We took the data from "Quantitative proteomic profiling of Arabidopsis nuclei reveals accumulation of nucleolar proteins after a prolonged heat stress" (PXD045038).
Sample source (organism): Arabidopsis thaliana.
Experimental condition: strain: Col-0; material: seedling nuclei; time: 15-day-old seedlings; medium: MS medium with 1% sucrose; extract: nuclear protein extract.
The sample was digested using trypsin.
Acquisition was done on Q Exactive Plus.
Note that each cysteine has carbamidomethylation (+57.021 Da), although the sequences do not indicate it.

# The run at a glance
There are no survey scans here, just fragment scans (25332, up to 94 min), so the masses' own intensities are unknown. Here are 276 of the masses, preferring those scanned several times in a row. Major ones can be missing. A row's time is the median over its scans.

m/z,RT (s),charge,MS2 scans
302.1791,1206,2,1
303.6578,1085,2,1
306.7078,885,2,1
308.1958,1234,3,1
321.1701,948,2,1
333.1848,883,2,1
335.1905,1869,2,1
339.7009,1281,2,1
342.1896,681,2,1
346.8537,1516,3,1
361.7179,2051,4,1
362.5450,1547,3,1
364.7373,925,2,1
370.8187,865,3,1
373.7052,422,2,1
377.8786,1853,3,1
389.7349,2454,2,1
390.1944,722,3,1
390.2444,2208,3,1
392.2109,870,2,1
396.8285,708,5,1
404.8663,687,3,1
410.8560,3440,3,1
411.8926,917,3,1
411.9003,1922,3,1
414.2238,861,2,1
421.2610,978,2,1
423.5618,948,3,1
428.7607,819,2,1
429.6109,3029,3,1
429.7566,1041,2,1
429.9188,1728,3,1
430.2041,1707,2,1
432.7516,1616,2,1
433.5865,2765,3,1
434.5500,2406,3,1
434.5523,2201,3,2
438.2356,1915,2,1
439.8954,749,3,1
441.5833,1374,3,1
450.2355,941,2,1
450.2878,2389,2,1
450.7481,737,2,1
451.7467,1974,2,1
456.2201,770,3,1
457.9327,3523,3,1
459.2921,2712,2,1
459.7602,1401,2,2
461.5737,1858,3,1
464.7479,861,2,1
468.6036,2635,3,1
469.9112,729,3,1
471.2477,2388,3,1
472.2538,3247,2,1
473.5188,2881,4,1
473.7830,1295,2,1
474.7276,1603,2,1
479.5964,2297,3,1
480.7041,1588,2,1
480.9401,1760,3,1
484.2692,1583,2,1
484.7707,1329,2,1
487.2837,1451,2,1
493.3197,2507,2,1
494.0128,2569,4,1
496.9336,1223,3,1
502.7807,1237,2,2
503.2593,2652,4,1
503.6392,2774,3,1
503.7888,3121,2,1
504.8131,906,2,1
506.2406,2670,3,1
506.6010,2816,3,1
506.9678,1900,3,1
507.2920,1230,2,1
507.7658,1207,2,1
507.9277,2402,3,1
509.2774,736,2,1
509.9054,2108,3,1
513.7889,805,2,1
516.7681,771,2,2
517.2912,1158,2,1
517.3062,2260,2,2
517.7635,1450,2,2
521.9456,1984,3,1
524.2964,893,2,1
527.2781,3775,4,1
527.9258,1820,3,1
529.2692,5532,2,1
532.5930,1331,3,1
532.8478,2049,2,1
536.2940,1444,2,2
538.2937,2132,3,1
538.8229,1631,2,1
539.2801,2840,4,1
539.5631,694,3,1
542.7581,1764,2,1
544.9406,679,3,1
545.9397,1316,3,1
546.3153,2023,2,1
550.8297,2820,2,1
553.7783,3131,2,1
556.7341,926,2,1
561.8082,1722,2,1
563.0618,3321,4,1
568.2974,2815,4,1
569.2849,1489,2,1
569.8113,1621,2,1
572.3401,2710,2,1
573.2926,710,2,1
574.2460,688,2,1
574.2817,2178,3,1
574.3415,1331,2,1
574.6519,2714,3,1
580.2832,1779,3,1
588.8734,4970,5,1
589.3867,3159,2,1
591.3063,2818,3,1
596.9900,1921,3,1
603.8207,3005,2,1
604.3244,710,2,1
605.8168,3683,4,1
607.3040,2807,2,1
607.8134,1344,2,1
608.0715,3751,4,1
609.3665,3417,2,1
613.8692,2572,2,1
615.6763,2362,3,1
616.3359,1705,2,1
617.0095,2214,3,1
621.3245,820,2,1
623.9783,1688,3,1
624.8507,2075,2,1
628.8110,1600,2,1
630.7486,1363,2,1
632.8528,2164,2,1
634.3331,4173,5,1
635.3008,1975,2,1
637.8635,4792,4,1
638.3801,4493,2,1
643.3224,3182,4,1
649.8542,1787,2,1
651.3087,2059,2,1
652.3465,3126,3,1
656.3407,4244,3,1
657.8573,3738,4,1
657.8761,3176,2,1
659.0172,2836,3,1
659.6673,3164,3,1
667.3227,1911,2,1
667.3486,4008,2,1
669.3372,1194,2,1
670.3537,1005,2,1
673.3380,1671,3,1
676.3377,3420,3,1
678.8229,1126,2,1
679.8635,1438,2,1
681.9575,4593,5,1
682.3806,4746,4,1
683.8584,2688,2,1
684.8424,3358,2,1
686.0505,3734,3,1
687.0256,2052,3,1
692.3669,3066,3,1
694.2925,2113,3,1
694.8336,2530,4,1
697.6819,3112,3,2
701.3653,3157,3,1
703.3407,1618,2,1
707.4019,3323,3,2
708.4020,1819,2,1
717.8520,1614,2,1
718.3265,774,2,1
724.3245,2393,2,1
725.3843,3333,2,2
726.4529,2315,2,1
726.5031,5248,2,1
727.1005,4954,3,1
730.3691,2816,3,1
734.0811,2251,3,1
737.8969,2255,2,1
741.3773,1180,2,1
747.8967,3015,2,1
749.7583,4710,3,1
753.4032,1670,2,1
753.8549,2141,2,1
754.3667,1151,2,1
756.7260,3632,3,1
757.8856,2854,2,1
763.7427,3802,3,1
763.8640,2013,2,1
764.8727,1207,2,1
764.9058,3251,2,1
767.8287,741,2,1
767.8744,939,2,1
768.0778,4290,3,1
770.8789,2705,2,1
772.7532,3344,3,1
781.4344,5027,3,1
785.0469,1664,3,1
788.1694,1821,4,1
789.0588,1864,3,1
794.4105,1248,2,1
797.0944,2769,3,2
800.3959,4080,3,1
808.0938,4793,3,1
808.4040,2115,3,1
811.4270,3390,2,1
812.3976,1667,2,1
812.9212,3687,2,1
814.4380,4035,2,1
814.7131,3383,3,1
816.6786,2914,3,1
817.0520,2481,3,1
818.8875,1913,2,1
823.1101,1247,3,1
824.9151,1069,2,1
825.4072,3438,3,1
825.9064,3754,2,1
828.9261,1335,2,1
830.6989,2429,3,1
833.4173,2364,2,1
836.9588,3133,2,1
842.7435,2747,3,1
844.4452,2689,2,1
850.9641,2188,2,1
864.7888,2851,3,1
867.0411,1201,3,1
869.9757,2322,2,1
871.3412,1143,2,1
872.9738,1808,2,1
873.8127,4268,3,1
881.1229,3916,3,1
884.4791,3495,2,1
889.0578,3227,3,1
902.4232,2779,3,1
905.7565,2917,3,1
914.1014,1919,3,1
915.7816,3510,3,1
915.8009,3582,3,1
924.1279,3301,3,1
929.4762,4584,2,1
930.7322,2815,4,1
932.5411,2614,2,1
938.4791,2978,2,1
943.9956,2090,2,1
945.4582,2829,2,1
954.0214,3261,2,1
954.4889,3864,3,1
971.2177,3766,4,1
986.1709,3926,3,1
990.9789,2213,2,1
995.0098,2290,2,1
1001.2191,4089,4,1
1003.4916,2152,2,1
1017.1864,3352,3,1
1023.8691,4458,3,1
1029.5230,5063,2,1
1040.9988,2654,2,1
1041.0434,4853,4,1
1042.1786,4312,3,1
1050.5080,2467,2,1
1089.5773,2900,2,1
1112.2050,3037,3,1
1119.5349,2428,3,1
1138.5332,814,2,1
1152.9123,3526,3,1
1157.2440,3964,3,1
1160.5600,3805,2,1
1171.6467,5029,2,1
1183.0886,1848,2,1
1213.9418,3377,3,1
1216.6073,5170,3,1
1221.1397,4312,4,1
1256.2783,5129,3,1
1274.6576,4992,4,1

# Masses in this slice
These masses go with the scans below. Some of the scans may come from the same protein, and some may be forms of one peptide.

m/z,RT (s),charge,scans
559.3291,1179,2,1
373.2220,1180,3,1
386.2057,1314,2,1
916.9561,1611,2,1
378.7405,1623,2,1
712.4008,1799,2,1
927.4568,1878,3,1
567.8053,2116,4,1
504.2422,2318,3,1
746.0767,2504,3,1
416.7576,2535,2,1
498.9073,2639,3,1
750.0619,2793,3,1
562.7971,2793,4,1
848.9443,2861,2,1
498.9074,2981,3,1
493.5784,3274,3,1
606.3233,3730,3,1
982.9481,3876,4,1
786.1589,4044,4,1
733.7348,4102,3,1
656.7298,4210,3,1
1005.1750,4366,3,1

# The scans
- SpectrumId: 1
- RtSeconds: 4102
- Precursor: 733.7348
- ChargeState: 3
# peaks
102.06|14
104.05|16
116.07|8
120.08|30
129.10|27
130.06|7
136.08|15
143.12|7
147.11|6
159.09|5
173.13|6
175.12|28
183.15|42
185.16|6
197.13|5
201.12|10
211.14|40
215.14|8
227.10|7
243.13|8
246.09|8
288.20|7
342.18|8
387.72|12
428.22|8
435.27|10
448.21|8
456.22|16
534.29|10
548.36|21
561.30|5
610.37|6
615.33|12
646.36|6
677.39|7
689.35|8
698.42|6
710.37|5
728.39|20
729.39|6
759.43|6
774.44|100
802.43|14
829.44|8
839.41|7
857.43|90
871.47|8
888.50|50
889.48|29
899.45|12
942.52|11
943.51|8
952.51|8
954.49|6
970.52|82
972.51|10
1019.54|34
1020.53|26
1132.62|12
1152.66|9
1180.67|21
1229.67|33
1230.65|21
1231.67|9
Best match: ELRESIELPLMNPELFLR (99%)
Protein: 26S proteasome regulatory subunit 10B homolog A (RPT4A, Q9SEI3) (or a close relative)
Fragment ions:
mz,ion
175.12,y1+ +R
288.20,y2+ +L
435.27,y3+ +F
548.36,y4+ +L
677.39,y5+ +E
774.44,y6+ +P
387.72,y6++
888.50,y7+ +N
1019.54,y8+ +M
1132.62,y9+ +L
1229.67,y10+ +P
615.33,y10++
243.13,b2+ +EL
728.39,b6+
857.43,b7+ +E
970.52,b8+ +L
534.29,b9++ +P
1180.67,b10+ +L
871.47,y7-NH3+
710.37,b6-H2O+
839.41,b7-H2O+
952.51,b8-H2O+
102.06,a1+
215.14,a2+
829.44,a7+
942.52,a8+
1152.66,a10+
173.13,internal SI-CO
183.15,internal LP-CO
201.12,internal SI
211.14,internal LP
227.10,internal PE
246.09,internal MN
342.18,internal PLM
456.22,internal PLMN
104.05,M immonium
120.08,F immonium

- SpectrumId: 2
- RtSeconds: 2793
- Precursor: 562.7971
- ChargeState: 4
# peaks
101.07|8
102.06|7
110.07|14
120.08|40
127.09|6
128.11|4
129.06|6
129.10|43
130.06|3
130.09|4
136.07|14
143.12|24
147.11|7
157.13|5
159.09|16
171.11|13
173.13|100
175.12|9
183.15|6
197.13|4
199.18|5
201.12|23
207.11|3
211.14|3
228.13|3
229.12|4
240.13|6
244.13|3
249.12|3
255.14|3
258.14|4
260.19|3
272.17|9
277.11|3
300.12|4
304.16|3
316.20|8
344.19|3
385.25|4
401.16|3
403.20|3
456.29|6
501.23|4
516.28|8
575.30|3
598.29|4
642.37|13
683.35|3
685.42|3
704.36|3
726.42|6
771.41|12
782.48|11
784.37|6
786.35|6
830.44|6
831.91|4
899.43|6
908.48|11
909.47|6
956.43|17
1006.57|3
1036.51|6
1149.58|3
Best match: SLGAEKDGLDIIQHEWALPR (99%)
Protein: ER membrane protein complex subunit 3 (At4g12590, Q9SU27)
Fragment ions:
mz,ion
175.12,y1+ +R
272.17,y2+ +P
385.25,y3+ +L
456.29,y4+ +A
642.37,y5+ +W
771.41,y6+ +E
908.48,y7+ +H
1036.51,y8+ +Q
575.30,y9++ +I
831.91,y14++
683.35,y18+++
201.12,b2+ +SL
258.14,b3+ +G
598.29,b16+++
255.14,y2-NH3+
240.13,b3-H2O+
173.13,a2+
129.06,internal GA
143.12,internal LG-CO
171.11,internal LG
183.15,internal LP-CO
211.14,internal LP
229.12,internal LD
244.13,internal KD
401.16,internal DGLD
101.07,Q immonium
102.06,E immonium
110.07,H immonium
159.09,W immonium

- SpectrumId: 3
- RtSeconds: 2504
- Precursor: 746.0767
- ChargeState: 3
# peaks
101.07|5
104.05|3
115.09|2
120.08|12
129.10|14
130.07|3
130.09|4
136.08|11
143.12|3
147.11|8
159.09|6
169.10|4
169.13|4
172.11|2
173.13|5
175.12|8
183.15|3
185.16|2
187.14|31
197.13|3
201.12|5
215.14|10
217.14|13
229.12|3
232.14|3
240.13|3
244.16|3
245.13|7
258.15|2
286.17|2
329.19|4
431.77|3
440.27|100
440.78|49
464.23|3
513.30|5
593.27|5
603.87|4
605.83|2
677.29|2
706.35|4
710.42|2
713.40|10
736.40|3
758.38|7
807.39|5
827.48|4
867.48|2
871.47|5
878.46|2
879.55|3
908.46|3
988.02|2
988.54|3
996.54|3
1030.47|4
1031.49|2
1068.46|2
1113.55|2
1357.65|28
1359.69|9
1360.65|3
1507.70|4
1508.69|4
Best match: MIMATNRPDVLDPALLRPGR (90%)
Protein: 26S proteasome regulatory subunit 10B homolog A (RPT4A, Q9SEI3) (or a close relative)
Fragment ions:
mz,ion
175.12,y1+ +R
232.14,y2+ +G
329.19,y3+ +P
879.55,y8+
440.27,y8++
603.87,y11++ +VLD
996.54,y18++
245.13,b2+ +MI
1030.47,b9+
1357.65,b12+ +VLD
431.77,y8-NH3++
988.02,y18-NH3++
1508.69,b14-NH3+
217.14,a2+
104.05,M immonium
Probably mixed in: TIAAEKLPDLNCTTIESAMR, charge 3, m/z 745.38; its peaks: b3+ 286.17, y5+ 593.27, y6+ 706.35, y7+ 807.39

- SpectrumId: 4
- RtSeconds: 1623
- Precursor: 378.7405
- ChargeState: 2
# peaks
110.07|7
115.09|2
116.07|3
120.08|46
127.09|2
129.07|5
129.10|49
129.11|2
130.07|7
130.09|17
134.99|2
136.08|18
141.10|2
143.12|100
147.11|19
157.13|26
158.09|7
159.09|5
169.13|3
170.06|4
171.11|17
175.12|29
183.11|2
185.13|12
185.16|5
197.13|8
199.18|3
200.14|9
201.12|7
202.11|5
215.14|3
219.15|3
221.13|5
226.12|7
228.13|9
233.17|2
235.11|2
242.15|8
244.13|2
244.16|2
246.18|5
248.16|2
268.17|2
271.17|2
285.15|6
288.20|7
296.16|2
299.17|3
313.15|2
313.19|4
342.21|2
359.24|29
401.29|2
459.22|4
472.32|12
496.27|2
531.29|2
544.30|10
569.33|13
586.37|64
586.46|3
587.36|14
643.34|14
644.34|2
Best match: GINLAIR (35%); else GLNIALR (35%)
Mass alone cannot separate the I and L versions.
Protein: Protein C2-DOMAIN ABA-RELATED 10 (CAR10, Q9ZVF1) (or a close relative), if the peptide is right
Fragment ions (best match):
mz,ion
175.12,y1+ +R
288.20,y2+ +I
359.24,y3+ +A
472.32,y4+ +L
586.37,y5+ +N
171.11,b2+ +GI
285.15,b3+ +N
158.09,y1-NH3+
271.17,y2-NH3+
342.21,y3-NH3+
569.33,y5-NH3+
143.12,a2+
157.13,internal LA-CO
185.13,internal LA
200.14,internal IN-CO
228.13,internal IN
299.17,internal NLA
129.11,R immonium

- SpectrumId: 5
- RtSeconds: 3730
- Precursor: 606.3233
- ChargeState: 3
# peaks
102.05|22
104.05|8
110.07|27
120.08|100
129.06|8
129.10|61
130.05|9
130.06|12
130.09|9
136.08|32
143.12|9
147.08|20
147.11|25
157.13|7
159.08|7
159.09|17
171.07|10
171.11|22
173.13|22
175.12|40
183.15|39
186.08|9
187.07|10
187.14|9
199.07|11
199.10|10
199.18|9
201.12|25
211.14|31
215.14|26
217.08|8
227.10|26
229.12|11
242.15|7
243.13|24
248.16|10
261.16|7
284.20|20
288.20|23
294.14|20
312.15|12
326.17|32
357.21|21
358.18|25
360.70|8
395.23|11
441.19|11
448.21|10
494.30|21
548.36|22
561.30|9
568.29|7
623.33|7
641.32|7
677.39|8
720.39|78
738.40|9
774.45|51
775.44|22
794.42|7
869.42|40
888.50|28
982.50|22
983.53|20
Relative to scan 1, the neutral mass is about 382.23 Da lighter. Recurring here: that scan's y1+, y2+, y4+, y5+, y6+ and y7+.
Best match: ESIELPLM[Oxidation]NPELFLR (99%)
Protein: 26S proteasome regulatory subunit 10B homolog A (RPT4A, Q9SEI3) (or a close relative)
Fragment ions:
mz,ion
175.12,y1+ +R
288.20,y2+ +L
548.36,y4+ +LF
677.39,y5+ +E
774.45,y6+ +P
888.50,y7+ +N
623.33,y10++ +PLM[Oxidation]
217.08,b2+ +ES
199.07,b2-H2O+
312.15,b3-H2O+
441.19,b4-H2O+
102.05,a1+
358.18,internal PLM[Oxidation]
104.05,M immonium
120.08,F immonium

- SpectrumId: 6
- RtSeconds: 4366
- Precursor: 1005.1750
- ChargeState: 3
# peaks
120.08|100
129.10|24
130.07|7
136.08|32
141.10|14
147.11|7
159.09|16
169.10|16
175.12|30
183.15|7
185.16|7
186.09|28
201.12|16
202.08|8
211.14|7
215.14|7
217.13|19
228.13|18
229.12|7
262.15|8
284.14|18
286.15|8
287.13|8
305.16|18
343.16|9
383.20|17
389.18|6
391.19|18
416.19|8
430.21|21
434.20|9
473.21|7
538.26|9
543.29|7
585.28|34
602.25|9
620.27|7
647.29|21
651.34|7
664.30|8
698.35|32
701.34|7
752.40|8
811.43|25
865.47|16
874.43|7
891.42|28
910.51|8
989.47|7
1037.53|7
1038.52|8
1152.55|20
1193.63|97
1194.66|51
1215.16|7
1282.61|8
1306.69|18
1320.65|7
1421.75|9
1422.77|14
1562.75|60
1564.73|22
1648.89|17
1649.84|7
Best match: GGAFTGEVSAEM[Oxidation]LVNLDIPWVILGHSER (90%)
Protein: Triosephosphate isomerase, cytosolic (CTIMC, P48491)
Fragment ions:
mz,ion
175.12,y1+ +R
391.19,y3+ +SE
585.28,y5+ +GH
698.35,y6+ +L
811.43,y7+ +I
910.51,y8+ +V
1193.63,y10+ +PW
1421.75,y12+ +DI
1648.89,y14+ +NL
186.09,b3+ +GGA
434.20,b5+ +FT
620.27,b7+ +GE
286.15,y2-H2O+
287.13,y2-NH3+
284.14,y5-H2O++
865.47,y15-H2O++
416.19,b5-H2O+
473.21,b6-H2O+
602.25,b7-H2O+
701.34,b8-H2O+
183.15,internal IP-CO
201.12,internal EV-CO
211.14,internal IP
228.13,internal NL
229.12,internal EV
343.16,internal NLD
120.08,F immonium
159.09,W immonium

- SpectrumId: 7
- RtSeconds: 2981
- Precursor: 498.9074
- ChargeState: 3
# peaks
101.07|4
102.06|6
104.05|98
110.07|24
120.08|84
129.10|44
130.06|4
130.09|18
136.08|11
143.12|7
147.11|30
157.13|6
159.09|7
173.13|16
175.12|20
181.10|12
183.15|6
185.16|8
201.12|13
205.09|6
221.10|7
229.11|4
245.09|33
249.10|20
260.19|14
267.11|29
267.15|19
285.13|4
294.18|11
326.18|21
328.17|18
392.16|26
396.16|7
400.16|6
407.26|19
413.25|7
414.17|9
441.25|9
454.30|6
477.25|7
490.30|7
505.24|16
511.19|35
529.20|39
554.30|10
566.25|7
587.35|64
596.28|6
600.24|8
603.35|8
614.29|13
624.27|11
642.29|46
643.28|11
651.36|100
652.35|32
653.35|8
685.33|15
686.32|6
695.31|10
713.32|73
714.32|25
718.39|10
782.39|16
Best match: EHFDLAMPM[Oxidation]FLK (99%)
Protein: Expansin-A3 (EXPA3, O80932)
Fragment ions:
mz,ion
147.11,y1+ +K
260.19,y2+ +L
407.26,y3+ +F
554.30,y4+ +M[Oxidation]
651.36,y5+ +P
326.18,y5++
782.39,y6+ +M
267.11,b2+ +EH
414.17,b3+ +F
529.20,b4+ +D
642.29,b5+ +L
713.32,b6+ +A
129.10,y1-H2O+
130.09,y1-NH3+
490.30,y4-CH4SO+
587.35,y5-CH4SO+
294.18,y5-CH4SO++
718.39,y6-CH4SO+
249.10,b2-H2O+
396.16,b3-H2O+
511.19,b4-H2O+
624.27,b5-H2O+
695.31,b6-H2O+
102.06,a1+
614.29,a5+
245.09,internal PM[Oxidation]
285.13,internal HF
400.16,internal HFD
505.24,internal PM[Oxidation]FL
104.05,M immonium
110.07,H immonium
120.08,F immonium

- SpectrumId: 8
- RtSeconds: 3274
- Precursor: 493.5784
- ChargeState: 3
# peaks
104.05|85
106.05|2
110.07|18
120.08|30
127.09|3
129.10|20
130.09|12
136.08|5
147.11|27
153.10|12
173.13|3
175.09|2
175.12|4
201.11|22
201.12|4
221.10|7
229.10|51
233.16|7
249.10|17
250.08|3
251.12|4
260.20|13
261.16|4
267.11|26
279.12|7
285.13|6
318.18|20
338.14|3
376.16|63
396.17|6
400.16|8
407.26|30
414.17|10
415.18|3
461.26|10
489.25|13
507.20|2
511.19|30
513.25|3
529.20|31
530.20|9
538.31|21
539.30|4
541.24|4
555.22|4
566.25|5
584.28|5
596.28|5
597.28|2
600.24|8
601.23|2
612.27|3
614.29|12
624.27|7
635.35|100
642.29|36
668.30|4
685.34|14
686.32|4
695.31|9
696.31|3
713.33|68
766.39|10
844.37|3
Against scan 7, this peptide measures about 15.99 Da lighter. Recurring here: that scan's b2+, b3+, b4+, b5+, b6+, y1+, y2+ and y3+. Moved by the same mass, divided by the ion's charge: scan 7's y4+ to 538.31, y5+ to 635.35, y5++ to 318.18, y6+ to 766.39.
Best match: EHFDLAMPMFLK (99%)
Protein: Expansin-A3 (EXPA3, O80932)
Fragment ions:
mz,ion
147.11,y1+ +K
260.20,y2+ +L
407.26,y3+ +F
538.31,y4+ +M
635.35,y5+ +P
318.18,y5++
766.39,y6+ +M
267.11,b2+ +EH
414.17,b3+ +F
529.20,b4+ +D
642.29,b5+ +L
713.33,b6+ +A
844.37,b7+ +M
129.10,y1-H2O+
130.09,y1-NH3+
249.10,b2-H2O+
396.17,b3-H2O+
511.19,b4-H2O+
624.27,b5-H2O+
695.31,b6-H2O+
614.29,a5+
201.11,internal MP-CO
229.10,internal MP
233.16,internal FL-CO
251.12,internal MF-CO
261.16,internal FL
279.12,internal MF
285.13,internal HF
376.16,internal PMF
400.16,internal HFD
489.25,internal PMFL
513.25,internal HFDL
104.05,M immonium
110.07,H immonium
120.08,F immonium

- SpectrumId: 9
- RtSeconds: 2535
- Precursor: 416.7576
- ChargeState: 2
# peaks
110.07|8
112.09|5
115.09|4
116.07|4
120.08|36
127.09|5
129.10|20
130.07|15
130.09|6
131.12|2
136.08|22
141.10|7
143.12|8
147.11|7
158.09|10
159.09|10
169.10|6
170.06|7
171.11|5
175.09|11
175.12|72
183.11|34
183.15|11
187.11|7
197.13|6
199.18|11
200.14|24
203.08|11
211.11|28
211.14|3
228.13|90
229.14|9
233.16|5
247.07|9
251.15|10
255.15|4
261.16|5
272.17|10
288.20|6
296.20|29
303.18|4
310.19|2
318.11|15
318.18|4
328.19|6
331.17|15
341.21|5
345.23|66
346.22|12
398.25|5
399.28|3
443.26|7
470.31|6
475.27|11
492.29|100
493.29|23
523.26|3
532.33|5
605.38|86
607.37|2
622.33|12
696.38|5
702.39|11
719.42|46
Best match: LNLFGLR (98%)
Protein: ER membrane protein complex subunit 3 (At4g12590, Q9SU27)
Fragment ions:
mz,ion
175.12,y1+ +R
288.20,y2+ +L
345.23,y3+ +G
492.29,y4+ +F
605.38,y5+ +L
719.42,y6+ +N
228.13,b2+ +LN
158.09,y1-NH3+
328.19,y3-NH3+
475.27,y4-NH3+
702.39,y6-NH3+
211.11,b2-NH3+
200.14,a2+
143.12,internal GL-CO
171.11,internal GL
233.16,internal LF-CO
261.16,internal LF
318.18,internal LFG
112.09,R-NH3 immonium
120.08,F immonium

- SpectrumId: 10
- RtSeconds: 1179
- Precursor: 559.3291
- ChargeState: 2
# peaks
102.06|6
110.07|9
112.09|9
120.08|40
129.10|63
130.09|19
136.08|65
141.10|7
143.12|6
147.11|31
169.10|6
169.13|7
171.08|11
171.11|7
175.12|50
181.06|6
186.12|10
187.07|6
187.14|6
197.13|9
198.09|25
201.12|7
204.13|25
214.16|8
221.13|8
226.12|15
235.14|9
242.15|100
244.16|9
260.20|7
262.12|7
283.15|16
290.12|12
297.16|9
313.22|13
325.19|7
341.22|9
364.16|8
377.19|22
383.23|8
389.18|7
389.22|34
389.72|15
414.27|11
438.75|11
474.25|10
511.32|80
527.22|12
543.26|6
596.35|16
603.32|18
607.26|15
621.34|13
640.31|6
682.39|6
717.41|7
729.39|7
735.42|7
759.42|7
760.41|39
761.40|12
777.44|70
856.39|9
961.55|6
Best match: AGIVPVSYRR (90%)
Protein: Expansin-A3 (EXPA3, O80932) (or a close relative)
Fragment ions:
mz,ion
175.12,y1+ +R
777.44,y6+
389.22,y6++
438.75,y7++ +V
242.15,b3+ +AGI
341.22,b4+ +V
759.42,y6-H2O+
760.41,y6-NH3+
214.16,a3+
313.22,a4+
112.09,R-NH3 immonium
136.08,Y immonium

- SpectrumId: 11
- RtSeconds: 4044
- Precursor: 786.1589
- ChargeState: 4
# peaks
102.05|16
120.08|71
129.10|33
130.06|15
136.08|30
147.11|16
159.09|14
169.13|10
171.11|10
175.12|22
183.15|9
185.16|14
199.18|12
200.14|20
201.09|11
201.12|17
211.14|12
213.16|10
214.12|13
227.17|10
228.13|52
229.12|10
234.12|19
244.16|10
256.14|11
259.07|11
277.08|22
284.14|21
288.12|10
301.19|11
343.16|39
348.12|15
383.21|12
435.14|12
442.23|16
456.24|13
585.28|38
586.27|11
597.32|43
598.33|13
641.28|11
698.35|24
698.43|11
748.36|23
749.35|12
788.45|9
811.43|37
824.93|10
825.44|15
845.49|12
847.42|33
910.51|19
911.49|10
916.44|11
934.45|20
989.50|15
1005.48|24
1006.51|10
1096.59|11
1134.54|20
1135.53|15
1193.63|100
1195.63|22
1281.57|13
Relative to scan 6, the neutral mass is about 128.10 Da heavier. Shared peaks include that scan's y1+, y5+, y6+, y7+, y8+ and y10+. Moved by the same mass: scan 6's b7+ to 748.36 (b8+ here).
Best match: KGGAFTGEVSAEM[Oxidation]LVNLDIPWVILGHSER (90%)
Protein: Triosephosphate isomerase, cytosolic (CTIMC, P48491)
Fragment ions:
mz,ion
175.12,y1+ +R
585.28,y5+
698.35,y6+ +L
811.43,y7+ +I
910.51,y8+ +V
1096.59,y9+ +W
1193.63,y10+ +P
597.32,y10++
824.93,y14++
748.36,b8+
847.42,b9+ +V
934.45,b10+ +S
1005.48,b11+ +A
1134.54,b12+ +E
1281.57,b13+ +M[Oxidation]
641.28,b13++
284.14,y5-H2O++
916.44,b10-H2O+
171.11,internal LG
183.15,internal IP-CO
185.16,internal LV-CO
199.18,internal IL-CO
200.14,internal NL-CO
201.09,internal AE
201.12,internal EV-CO
211.14,internal IP
213.16,internal LV
214.12,internal VN
227.17,internal IL
228.13,internal NL
229.12,internal EV
259.07,internal EM[Oxidation]-H2O
277.08,internal EM[Oxidation]
288.12,internal TGE
343.16,internal NLD
348.12,internal AEM[Oxidation]
383.21,internal PWV
442.23,internal VNLD
456.24,internal NLDI
102.05,E immonium
120.08,F immonium
159.09,W immonium

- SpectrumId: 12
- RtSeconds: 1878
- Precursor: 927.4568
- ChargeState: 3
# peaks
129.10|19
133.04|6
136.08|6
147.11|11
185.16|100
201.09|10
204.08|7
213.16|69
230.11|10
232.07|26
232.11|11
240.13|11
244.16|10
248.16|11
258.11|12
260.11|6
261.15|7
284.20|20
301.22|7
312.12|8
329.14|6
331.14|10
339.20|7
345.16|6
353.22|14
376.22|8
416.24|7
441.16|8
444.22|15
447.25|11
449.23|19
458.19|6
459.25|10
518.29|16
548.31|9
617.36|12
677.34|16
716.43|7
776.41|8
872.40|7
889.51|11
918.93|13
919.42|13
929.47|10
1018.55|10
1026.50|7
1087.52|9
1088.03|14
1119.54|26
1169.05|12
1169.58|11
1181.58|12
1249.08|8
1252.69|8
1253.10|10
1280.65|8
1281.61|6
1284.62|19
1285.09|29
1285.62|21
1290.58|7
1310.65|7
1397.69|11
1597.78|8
Best match: VIACVGETLEEREAGSTM[Oxidation]DVVAAQTK (99%)
Protein: Triosephosphate isomerase, cytosolic (CTIMC, P48491)
Fragment ions:
mz,ion
147.11,y1+ +K
248.16,y2+ +T
376.22,y3+ +Q
447.25,y4+ +A
518.29,y5+ +A
617.36,y6+ +V
716.43,y7+ +V
416.24,y8++ +D
919.42,y17++
1026.50,y19++ +TL
1119.54,y21++ +GE
1169.05,y22++ +V
1249.08,y23++ +C
1284.62,y24++ +A
213.16,b2+ +VI
284.20,b3+ +A
444.22,b4+ +C
129.10,y1-H2O+
1597.78,b15-NH3+
185.16,a2+
201.09,internal EA
230.11,internal QT
232.07,internal AC
258.11,internal EAG
331.14,internal ACV
345.16,internal IAC
133.04,C(cam) immonium

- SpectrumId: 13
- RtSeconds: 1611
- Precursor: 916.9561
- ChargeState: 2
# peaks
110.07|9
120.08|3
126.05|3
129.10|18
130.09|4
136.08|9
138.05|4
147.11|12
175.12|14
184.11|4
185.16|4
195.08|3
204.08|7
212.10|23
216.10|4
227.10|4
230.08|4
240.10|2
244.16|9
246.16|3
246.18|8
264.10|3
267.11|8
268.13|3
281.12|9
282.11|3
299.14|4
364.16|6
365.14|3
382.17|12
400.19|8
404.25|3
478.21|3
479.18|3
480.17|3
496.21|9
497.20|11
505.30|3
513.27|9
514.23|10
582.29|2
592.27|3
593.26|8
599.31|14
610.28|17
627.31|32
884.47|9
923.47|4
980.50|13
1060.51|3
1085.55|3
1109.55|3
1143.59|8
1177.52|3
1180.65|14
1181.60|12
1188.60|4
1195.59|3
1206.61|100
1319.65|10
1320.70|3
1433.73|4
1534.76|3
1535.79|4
Best match: NPSTNLPEGPYSATSAVK (99%)
Protein: VOC domain-containing protein (AN1_LOCUS9635, A0A654EY16)
Fragment ions:
mz,ion
147.11,y1+ +K
246.18,y2+ +V
404.25,y4+ +SA
505.30,y5+ +T
923.47,y9+
980.50,y10+ +G
1109.55,y11+ +E
1206.61,y12+ +P
1433.73,y14+ +NL
1534.76,y15+ +T
212.10,b2+ +NP
299.14,b3+ +S
400.19,b4+ +T
514.23,b5+ +N
627.31,b6+ +L
129.10,y1-H2O+
130.09,y1-NH3+
1188.60,y12-H2O+
195.08,b2-NH3+
281.12,b3-H2O+
282.11,b3-NH3+
382.17,b4-H2O+
496.21,b5-H2O+
497.20,b5-NH3+
610.28,b6-NH3+
184.11,a2+
216.10,internal TN
227.10,internal PE
513.27,internal PSTNL
136.08,Y immonium

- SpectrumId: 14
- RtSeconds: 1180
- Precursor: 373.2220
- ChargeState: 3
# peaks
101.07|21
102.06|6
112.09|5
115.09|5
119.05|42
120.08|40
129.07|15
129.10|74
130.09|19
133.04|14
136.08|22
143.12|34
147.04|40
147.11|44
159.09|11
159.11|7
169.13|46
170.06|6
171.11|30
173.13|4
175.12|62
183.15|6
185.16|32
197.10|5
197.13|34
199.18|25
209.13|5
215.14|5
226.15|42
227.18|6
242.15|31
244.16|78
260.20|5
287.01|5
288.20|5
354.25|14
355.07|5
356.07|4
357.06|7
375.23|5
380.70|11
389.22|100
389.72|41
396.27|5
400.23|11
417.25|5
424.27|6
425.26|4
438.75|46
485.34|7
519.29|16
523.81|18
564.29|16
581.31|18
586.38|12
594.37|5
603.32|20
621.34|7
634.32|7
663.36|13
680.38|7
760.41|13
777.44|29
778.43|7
The same neutral mass as scan 10, at another charge and at about the same time. Shared peaks include that scan's b3+, y1+, y6+, y6++ and y7++.
Best match: AGIVPVSYRR (99%)
Protein: Expansin-A3 (EXPA3, O80932) (or a close relative)
Fragment ions:
mz,ion
175.12,y1+ +R
581.31,y4+ +SYR
680.38,y5+ +V
777.44,y6+ +P
389.22,y6++
438.75,y7++ +V
523.81,y9++ +GI
129.07,b2+ +AG
242.15,b3+ +I
564.29,y4-NH3+
663.36,y5-NH3+
760.41,y6-NH3+
380.70,y6-NH3++
101.07,a2+
603.32,internal PVSYR
112.09,R-NH3 immonium
136.08,Y immonium

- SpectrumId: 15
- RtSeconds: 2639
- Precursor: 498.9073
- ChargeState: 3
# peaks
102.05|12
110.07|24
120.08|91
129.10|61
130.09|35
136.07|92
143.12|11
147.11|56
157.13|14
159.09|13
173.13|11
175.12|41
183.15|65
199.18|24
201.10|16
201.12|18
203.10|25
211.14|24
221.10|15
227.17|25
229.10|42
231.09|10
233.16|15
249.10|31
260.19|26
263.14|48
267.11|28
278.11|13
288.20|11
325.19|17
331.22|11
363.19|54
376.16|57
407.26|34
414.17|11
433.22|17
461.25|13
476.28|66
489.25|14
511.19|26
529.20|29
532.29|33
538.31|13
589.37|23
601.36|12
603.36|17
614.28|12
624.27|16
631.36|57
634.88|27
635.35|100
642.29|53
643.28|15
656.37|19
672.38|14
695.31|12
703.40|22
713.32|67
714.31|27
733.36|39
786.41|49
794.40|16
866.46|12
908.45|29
Same precursor as scan 7, but 6 min earlier. A modification may sit on another residue here, which would move the fragments between the two sites. The peaks in common include that scan's b2+, b3+, b4+, b5+, b6+, y1+, y2+ and y3+.
Best match: EHFDLAM[Oxidation]PMFLK (99%)
Protein: Expansin-A3 (EXPA3, O80932)
Fragment ions:
mz,ion
147.11,y1+ +K
260.19,y2+ +L
407.26,y3+ +F
538.31,y4+ +M
635.35,y5+ +P
267.11,b2+ +EH
414.17,b3+ +F
529.20,b4+ +D
642.29,b5+ +L
713.32,b6+ +A
129.10,y1-H2O+
130.09,y1-NH3+
249.10,b2-H2O+
511.19,b4-H2O+
624.27,b5-H2O+
695.31,b6-H2O+
102.05,a1+
614.28,a5+
376.16,internal PMF
489.25,internal PMFL
110.07,H immonium
120.08,F immonium
Probably mixed in: RFEVVYNLLSTR, charge 3, m/z 499.61; its peaks: y1+ 175.12, y3+ 363.19, b3+ 433.22, y4+ 476.28, b4+ 532.29, y5+ 589.37, y6+ 703.40, y7+ 866.46

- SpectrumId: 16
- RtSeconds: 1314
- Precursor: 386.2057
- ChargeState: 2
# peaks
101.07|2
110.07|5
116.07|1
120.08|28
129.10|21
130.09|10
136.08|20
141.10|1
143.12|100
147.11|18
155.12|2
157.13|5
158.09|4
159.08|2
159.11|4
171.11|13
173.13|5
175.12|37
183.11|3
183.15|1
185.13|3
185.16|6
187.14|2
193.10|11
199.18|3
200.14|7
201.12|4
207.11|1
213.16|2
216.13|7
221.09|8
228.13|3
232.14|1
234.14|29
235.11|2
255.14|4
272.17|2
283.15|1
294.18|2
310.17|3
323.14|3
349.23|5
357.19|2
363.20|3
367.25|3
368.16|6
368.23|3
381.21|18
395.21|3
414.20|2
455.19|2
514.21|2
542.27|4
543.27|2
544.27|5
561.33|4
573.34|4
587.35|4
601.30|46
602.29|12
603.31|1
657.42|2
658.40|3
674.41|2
Best match: GLGYFSK (99%)
Protein: ATP synthase subunit a, chloroplastic (atpI, P56758)
Fragment ions:
mz,ion
147.11,y1+ +K
234.14,y2+ +S
381.21,y3+ +F
544.27,y4+ +Y
601.30,y5+ +G
171.11,b2+ +GL
228.13,b3+ +G
129.10,y1-H2O+
130.09,y1-NH3+
216.13,y2-H2O+
363.20,y3-H2O+
143.12,a2+
200.14,a3+
193.10,internal GY-CO
207.11,internal FS-CO
221.09,internal GY
235.11,internal FS
455.19,internal GYFS
120.08,F immonium
136.08,Y immonium

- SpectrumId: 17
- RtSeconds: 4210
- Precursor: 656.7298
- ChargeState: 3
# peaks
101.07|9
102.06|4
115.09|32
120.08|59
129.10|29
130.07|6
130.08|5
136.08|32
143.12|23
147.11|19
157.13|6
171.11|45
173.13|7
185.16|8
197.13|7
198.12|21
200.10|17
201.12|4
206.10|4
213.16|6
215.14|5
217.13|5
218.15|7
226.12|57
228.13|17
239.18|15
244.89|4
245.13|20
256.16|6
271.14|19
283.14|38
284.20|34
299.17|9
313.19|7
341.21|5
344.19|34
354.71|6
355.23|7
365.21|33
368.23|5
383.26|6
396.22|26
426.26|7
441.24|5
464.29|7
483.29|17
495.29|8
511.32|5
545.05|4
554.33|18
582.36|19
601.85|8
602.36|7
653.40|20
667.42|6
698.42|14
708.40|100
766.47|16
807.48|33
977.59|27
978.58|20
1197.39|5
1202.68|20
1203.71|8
Best match: VAIVQAALPQGIVPFVFAK (99%)
Protein: Auxin efflux carrier component 3 (PIN3, Q9S7Z8) (or a close relative)
Fragment ions:
mz,ion
147.11,y1+ +K
218.15,y2+ +A
365.21,y3+ +F
464.29,y4+ +V
708.40,y6+ +PF
354.71,y6++
807.48,y7+ +V
977.59,y9+ +GI
1202.68,y11+ +PQ
601.85,y11++
171.11,b2+ +VA
284.20,b3+ +I
383.26,b4+ +V
511.32,b5+ +Q
582.36,b6+ +A
653.40,b7+ +A
766.47,b8+ +L
129.10,y1-H2O+
130.08,y1-NH3+
201.12,y2-NH3+
143.12,a2+
185.16,internal IV-CO
197.13,internal VP
198.12,internal PQ-CO
200.10,internal QA
213.16,internal IV
217.13,internal PF-CO
226.12,internal PQ
228.13,internal VQ
245.13,internal PF
256.16,internal AAL
271.14,internal QAA
299.17,internal VQA
341.21,internal IVQ
344.19,internal VPF
396.22,internal LPQG
495.29,internal PQGIV
101.07,Q immonium
120.08,F immonium

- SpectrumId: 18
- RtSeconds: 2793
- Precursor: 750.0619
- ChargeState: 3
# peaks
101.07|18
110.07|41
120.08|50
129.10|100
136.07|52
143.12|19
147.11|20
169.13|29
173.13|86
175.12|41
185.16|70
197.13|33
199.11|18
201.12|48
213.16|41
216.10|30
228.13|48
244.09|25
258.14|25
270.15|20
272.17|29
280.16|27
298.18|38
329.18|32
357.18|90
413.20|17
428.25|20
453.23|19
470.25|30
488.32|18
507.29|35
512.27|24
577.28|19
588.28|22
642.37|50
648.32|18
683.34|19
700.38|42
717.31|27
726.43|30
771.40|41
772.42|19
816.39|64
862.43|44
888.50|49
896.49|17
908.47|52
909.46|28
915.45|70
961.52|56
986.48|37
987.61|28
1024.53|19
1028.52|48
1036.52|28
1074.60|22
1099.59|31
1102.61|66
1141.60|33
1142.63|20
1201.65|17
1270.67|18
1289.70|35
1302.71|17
Same neutral mass as scan 2, at another charge and at about the same time. Shared peaks include that scan's b2+, b3+, y1+, y2+, y5+, y6+, y7+ and y8+.
Best match: SLGAEKDGLDIIQHEWALPR (99%)
Protein: ER membrane protein complex subunit 3 (At4g12590, Q9SU27)
Fragment ions:
mz,ion
175.12,y1+ +R
272.17,y2+ +P
642.37,y5+ +WAL
771.40,y6+ +E
908.47,y7+ +H
1036.52,y8+ +Q
1024.53,y18++
201.12,b2+ +SL
258.14,b3+ +G
329.18,b4+ +A
986.48,b10+
683.34,b7-H2O+
1028.52,b19-H2O++
173.13,a2+
101.07,Q immonium
110.07,H immonium

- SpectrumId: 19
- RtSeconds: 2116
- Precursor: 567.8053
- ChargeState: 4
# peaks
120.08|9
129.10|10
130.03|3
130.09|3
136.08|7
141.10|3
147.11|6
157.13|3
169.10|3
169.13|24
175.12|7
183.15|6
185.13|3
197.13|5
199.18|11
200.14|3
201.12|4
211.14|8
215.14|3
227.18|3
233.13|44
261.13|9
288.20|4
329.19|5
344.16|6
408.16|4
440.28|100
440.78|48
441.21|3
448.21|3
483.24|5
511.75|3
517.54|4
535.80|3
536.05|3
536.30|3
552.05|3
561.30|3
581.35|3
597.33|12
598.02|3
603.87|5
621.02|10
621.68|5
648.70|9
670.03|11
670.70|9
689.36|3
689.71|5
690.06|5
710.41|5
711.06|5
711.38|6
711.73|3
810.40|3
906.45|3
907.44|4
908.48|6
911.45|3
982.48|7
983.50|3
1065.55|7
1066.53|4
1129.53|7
Compared with scan 3, the neutral mass is about 31.98 Da heavier. Recurring here: that scan's y1+, y3+, y8++ and y11++.
Best match: M[Oxidation]IM[Oxidation]ATNRPDVLDPALLRPGR (90%)
Protein: 26S proteasome regulatory subunit 10B homolog A (RPT4A, Q9SEI3) (or a close relative)
Fragment ions:
mz,ion
175.12,y1+ +R
329.19,y3+ +PG
440.28,y8++
603.87,y11++ +VLD
597.33,y16+++
621.02,y17+++ +A
670.03,y18+++ +M[Oxidation]
261.13,b2+ +M[Oxidation]I
408.16,b3+ +M[Oxidation]
581.35,y5-NH3+
197.13,b2-CH4SO+
344.16,b3-CH4SO+
233.13,a2+
141.10,internal PA-CO
157.13,internal AL-CO
169.10,internal PA
185.13,internal AL
199.18,internal LL-CO
227.18,internal LL

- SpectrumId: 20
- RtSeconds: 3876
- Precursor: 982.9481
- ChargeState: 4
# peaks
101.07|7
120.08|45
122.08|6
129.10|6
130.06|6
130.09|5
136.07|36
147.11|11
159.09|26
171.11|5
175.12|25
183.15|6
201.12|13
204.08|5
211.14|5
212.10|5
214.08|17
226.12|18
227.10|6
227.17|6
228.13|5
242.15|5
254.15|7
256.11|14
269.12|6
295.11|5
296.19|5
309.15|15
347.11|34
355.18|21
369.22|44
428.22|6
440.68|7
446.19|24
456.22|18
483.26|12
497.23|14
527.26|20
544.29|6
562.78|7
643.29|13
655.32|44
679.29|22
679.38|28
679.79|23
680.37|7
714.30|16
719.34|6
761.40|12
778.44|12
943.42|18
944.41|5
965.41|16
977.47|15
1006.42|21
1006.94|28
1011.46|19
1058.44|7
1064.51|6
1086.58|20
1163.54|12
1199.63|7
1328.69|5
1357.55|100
Best match: WCVPGNPSILVTATNFCPPNFAQPSDDGGWCNPPR (90%)
Protein: Expansin-A3 (EXPA3, O80932)
Fragment ions:
mz,ion
175.12,y1+ +R
369.22,y3+ +PP
643.29,y5+ +CN
943.42,y8+ +GGW
1058.44,y9+ +D
1357.55,y12+ +PSD
679.29,y12++
1006.42,y18++
347.11,b2+ +WC
446.19,b3+ +V
714.30,b6+ +PGN
1011.46,b9+ +PSI
201.12,internal SI
212.10,internal NP
226.12,internal QP
227.17,internal IL
254.15,internal VPG
269.12,internal PGN
456.22,internal PPNF
527.26,internal PPNFA
655.32,internal PPNFAQ
101.07,Q immonium
120.08,F immonium
159.09,W immonium
679.79,y12++ iso1

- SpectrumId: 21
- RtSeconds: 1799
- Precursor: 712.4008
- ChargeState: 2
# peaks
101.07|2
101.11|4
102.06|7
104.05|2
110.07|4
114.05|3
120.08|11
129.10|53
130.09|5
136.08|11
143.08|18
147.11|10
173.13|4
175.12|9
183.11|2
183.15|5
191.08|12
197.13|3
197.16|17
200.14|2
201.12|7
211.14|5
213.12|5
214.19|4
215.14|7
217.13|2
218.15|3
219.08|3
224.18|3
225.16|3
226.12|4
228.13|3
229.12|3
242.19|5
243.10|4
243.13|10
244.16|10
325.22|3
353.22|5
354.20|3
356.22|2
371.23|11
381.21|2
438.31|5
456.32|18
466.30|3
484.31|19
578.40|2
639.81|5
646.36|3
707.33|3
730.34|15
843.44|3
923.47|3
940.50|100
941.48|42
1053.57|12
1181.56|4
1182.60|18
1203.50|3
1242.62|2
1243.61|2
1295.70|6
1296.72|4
Best match: KIEIPLPNEQSR (99%)
Protein: 26S proteasome regulatory subunit 10B homolog A (RPT4A, Q9SEI3) (or a close relative)
Fragment ions:
mz,ion
175.12,y1+ +R
730.34,y6+
843.44,y7+ +L
940.50,y8+ +P
1053.57,y9+ +I
1182.60,y10+ +E
1295.70,y11+ +I
242.19,b2+ +KI
371.23,b3+ +E
484.31,b4+ +I
923.47,y8-NH3+
224.18,b2-H2O+
225.16,b2-NH3+
353.22,b3-H2O+
354.20,b3-NH3+
466.30,b4-H2O+
101.11,a1+
214.19,a2+
456.32,a4+
356.22,internal IEI
101.07,Q immonium
102.06,E immonium

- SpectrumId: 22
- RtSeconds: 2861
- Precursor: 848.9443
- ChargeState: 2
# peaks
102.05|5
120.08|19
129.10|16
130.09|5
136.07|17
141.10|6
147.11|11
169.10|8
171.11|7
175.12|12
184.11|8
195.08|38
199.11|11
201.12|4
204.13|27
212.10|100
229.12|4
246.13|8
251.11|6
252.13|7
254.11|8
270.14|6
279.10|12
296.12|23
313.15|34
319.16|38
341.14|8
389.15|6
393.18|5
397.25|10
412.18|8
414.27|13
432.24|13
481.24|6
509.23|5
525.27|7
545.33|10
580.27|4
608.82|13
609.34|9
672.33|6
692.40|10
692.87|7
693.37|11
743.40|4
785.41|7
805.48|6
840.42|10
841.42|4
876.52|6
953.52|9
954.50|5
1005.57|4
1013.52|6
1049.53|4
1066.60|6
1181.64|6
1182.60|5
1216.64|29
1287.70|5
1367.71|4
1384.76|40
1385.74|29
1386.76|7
Best match: no confident match

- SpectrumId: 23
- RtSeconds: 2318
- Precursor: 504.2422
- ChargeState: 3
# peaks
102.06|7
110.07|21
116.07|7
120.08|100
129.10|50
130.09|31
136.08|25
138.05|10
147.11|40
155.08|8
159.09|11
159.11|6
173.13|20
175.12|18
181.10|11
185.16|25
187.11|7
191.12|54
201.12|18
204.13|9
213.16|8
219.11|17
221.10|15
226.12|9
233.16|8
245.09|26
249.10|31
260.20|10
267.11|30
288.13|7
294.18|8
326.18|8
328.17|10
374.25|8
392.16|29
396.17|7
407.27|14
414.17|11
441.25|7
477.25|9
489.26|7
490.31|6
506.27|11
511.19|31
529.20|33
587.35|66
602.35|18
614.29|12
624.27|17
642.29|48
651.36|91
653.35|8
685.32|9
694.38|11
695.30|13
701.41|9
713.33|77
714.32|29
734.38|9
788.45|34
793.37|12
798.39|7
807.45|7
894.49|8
Compared with scan 7, this peptide measures about 16.00 Da heavier. Shared peaks include that scan's b4+, b5+, b6+, y1+, y2+, y3+, y5+ and y5++. Shifted by that mass: scan 7's y6+ to 798.39.
Best match: EHFDLAM[Oxidation]PM[Oxidation]FLK (99%)
Protein: Expansin-A3 (EXPA3, O80932)
Fragment ions:
mz,ion
147.11,y1+ +K
260.20,y2+ +L
407.27,y3+ +F
204.13,y3++
651.36,y5+ +PM[Oxidation]
326.18,y5++
798.39,y6+ +M[Oxidation]
267.11,b2+ +EH
414.17,b3+ +F
529.20,b4+ +D
642.29,b5+ +L
713.33,b6+ +A
129.10,y1-H2O+
130.09,y1-NH3+
587.35,y5-CH4SO+
294.18,y5-CH4SO++
614.29,y10-NH3++
249.10,b2-H2O+
396.17,b3-H2O+
511.19,b4-H2O+
624.27,b5-H2O+
695.30,b6-H2O+
102.06,a1+
245.09,internal M[Oxidation]P
392.16,internal PM[Oxidation]F
110.07,H immonium
120.08,F immonium

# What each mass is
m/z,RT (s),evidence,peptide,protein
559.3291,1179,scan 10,AGIVPVSYRR,EXPA3 (or a close relative)
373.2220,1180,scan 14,AGIVPVSYRR,EXPA3 (or a close relative)
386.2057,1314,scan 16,GLGYFSK,atpI
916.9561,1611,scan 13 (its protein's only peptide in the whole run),NPSTNLPEGPYSATSAVK,VOC domain-containing protein (A0A654EY16) (rests on one peptide)
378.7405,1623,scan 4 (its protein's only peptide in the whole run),GINLAIR (only a guess),"CAR10 (or a close relative), if the peptide is right (rests on one peptide)"
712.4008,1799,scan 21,KIEIPLPNEQSR,RPT4A (or a close relative)
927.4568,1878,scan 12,VIACVGETLEEREAGSTM[Oxidation]DVVAAQTK,CTIMC
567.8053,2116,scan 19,M[Oxidation]IM[Oxidation]ATNRPDVLDPALLRPGR,RPT4A (or a close relative)
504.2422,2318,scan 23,EHFDLAM[Oxidation]PM[Oxidation]FLK,EXPA3
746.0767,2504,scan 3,MIMATNRPDVLDPALLRPGR,RPT4A (or a close relative)
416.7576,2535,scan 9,LNLFGLR,ER membrane protein complex subunit 3 (Q9SU27)
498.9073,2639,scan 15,EHFDLAM[Oxidation]PMFLK,EXPA3
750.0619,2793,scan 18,SLGAEKDGLDIIQHEWALPR,ER membrane protein complex subunit 3 (Q9SU27)
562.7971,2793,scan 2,SLGAEKDGLDIIQHEWALPR,ER membrane protein complex subunit 3 (Q9SU27)
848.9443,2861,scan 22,unassigned,-
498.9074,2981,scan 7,EHFDLAMPM[Oxidation]FLK,EXPA3
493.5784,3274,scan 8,EHFDLAMPMFLK,EXPA3
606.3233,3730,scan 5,ESIELPLM[Oxidation]NPELFLR,RPT4A (or a close relative)
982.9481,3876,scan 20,WCVPGNPSILVTATNFCPPNFAQPSDDGGWCNPPR,EXPA3
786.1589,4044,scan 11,KGGAFTGEVSAEM[Oxidation]LVNLDIPWVILGHSER,CTIMC
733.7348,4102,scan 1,ELRESIELPLMNPELFLR,RPT4A (or a close relative)
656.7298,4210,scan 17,VAIVQAALPQGIVPFVFAK,PIN3 (or a close relative)
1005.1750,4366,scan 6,GGAFTGEVSAEM[Oxidation]LVNLDIPWVILGHSER,CTIMC

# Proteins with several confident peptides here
- Scans 1, 3, 5, 19 and 21: 4 peptides of 26S proteasome regulatory subunit 10B homolog A (RPT4A, Q9SEI3). These scans cover residues 150-167, 281-300 and 304-315 of its 399 residues. Each could also come from a close relative.
- Scans 2, 9 and 18: 2 peptides of ER membrane protein complex subunit 3 (At4g12590, Q9SU27). These scans cover residues 175-181 and 213-232 of its 246 residues.
- Scans 6, 11 and 12: 3 peptides of Triosephosphate isomerase, cytosolic (CTIMC, P48491). These scans cover residues 71-99 and 124-149 of its 254 residues.
- Scans 7, 8, 10, 14, 15, 20 and 23: 3 peptides of Expansin-A3 (EXPA3, O80932). These scans cover residues 99-145 and 151-160 of its 262 residues. 1 of the peptides could also come from a close relative.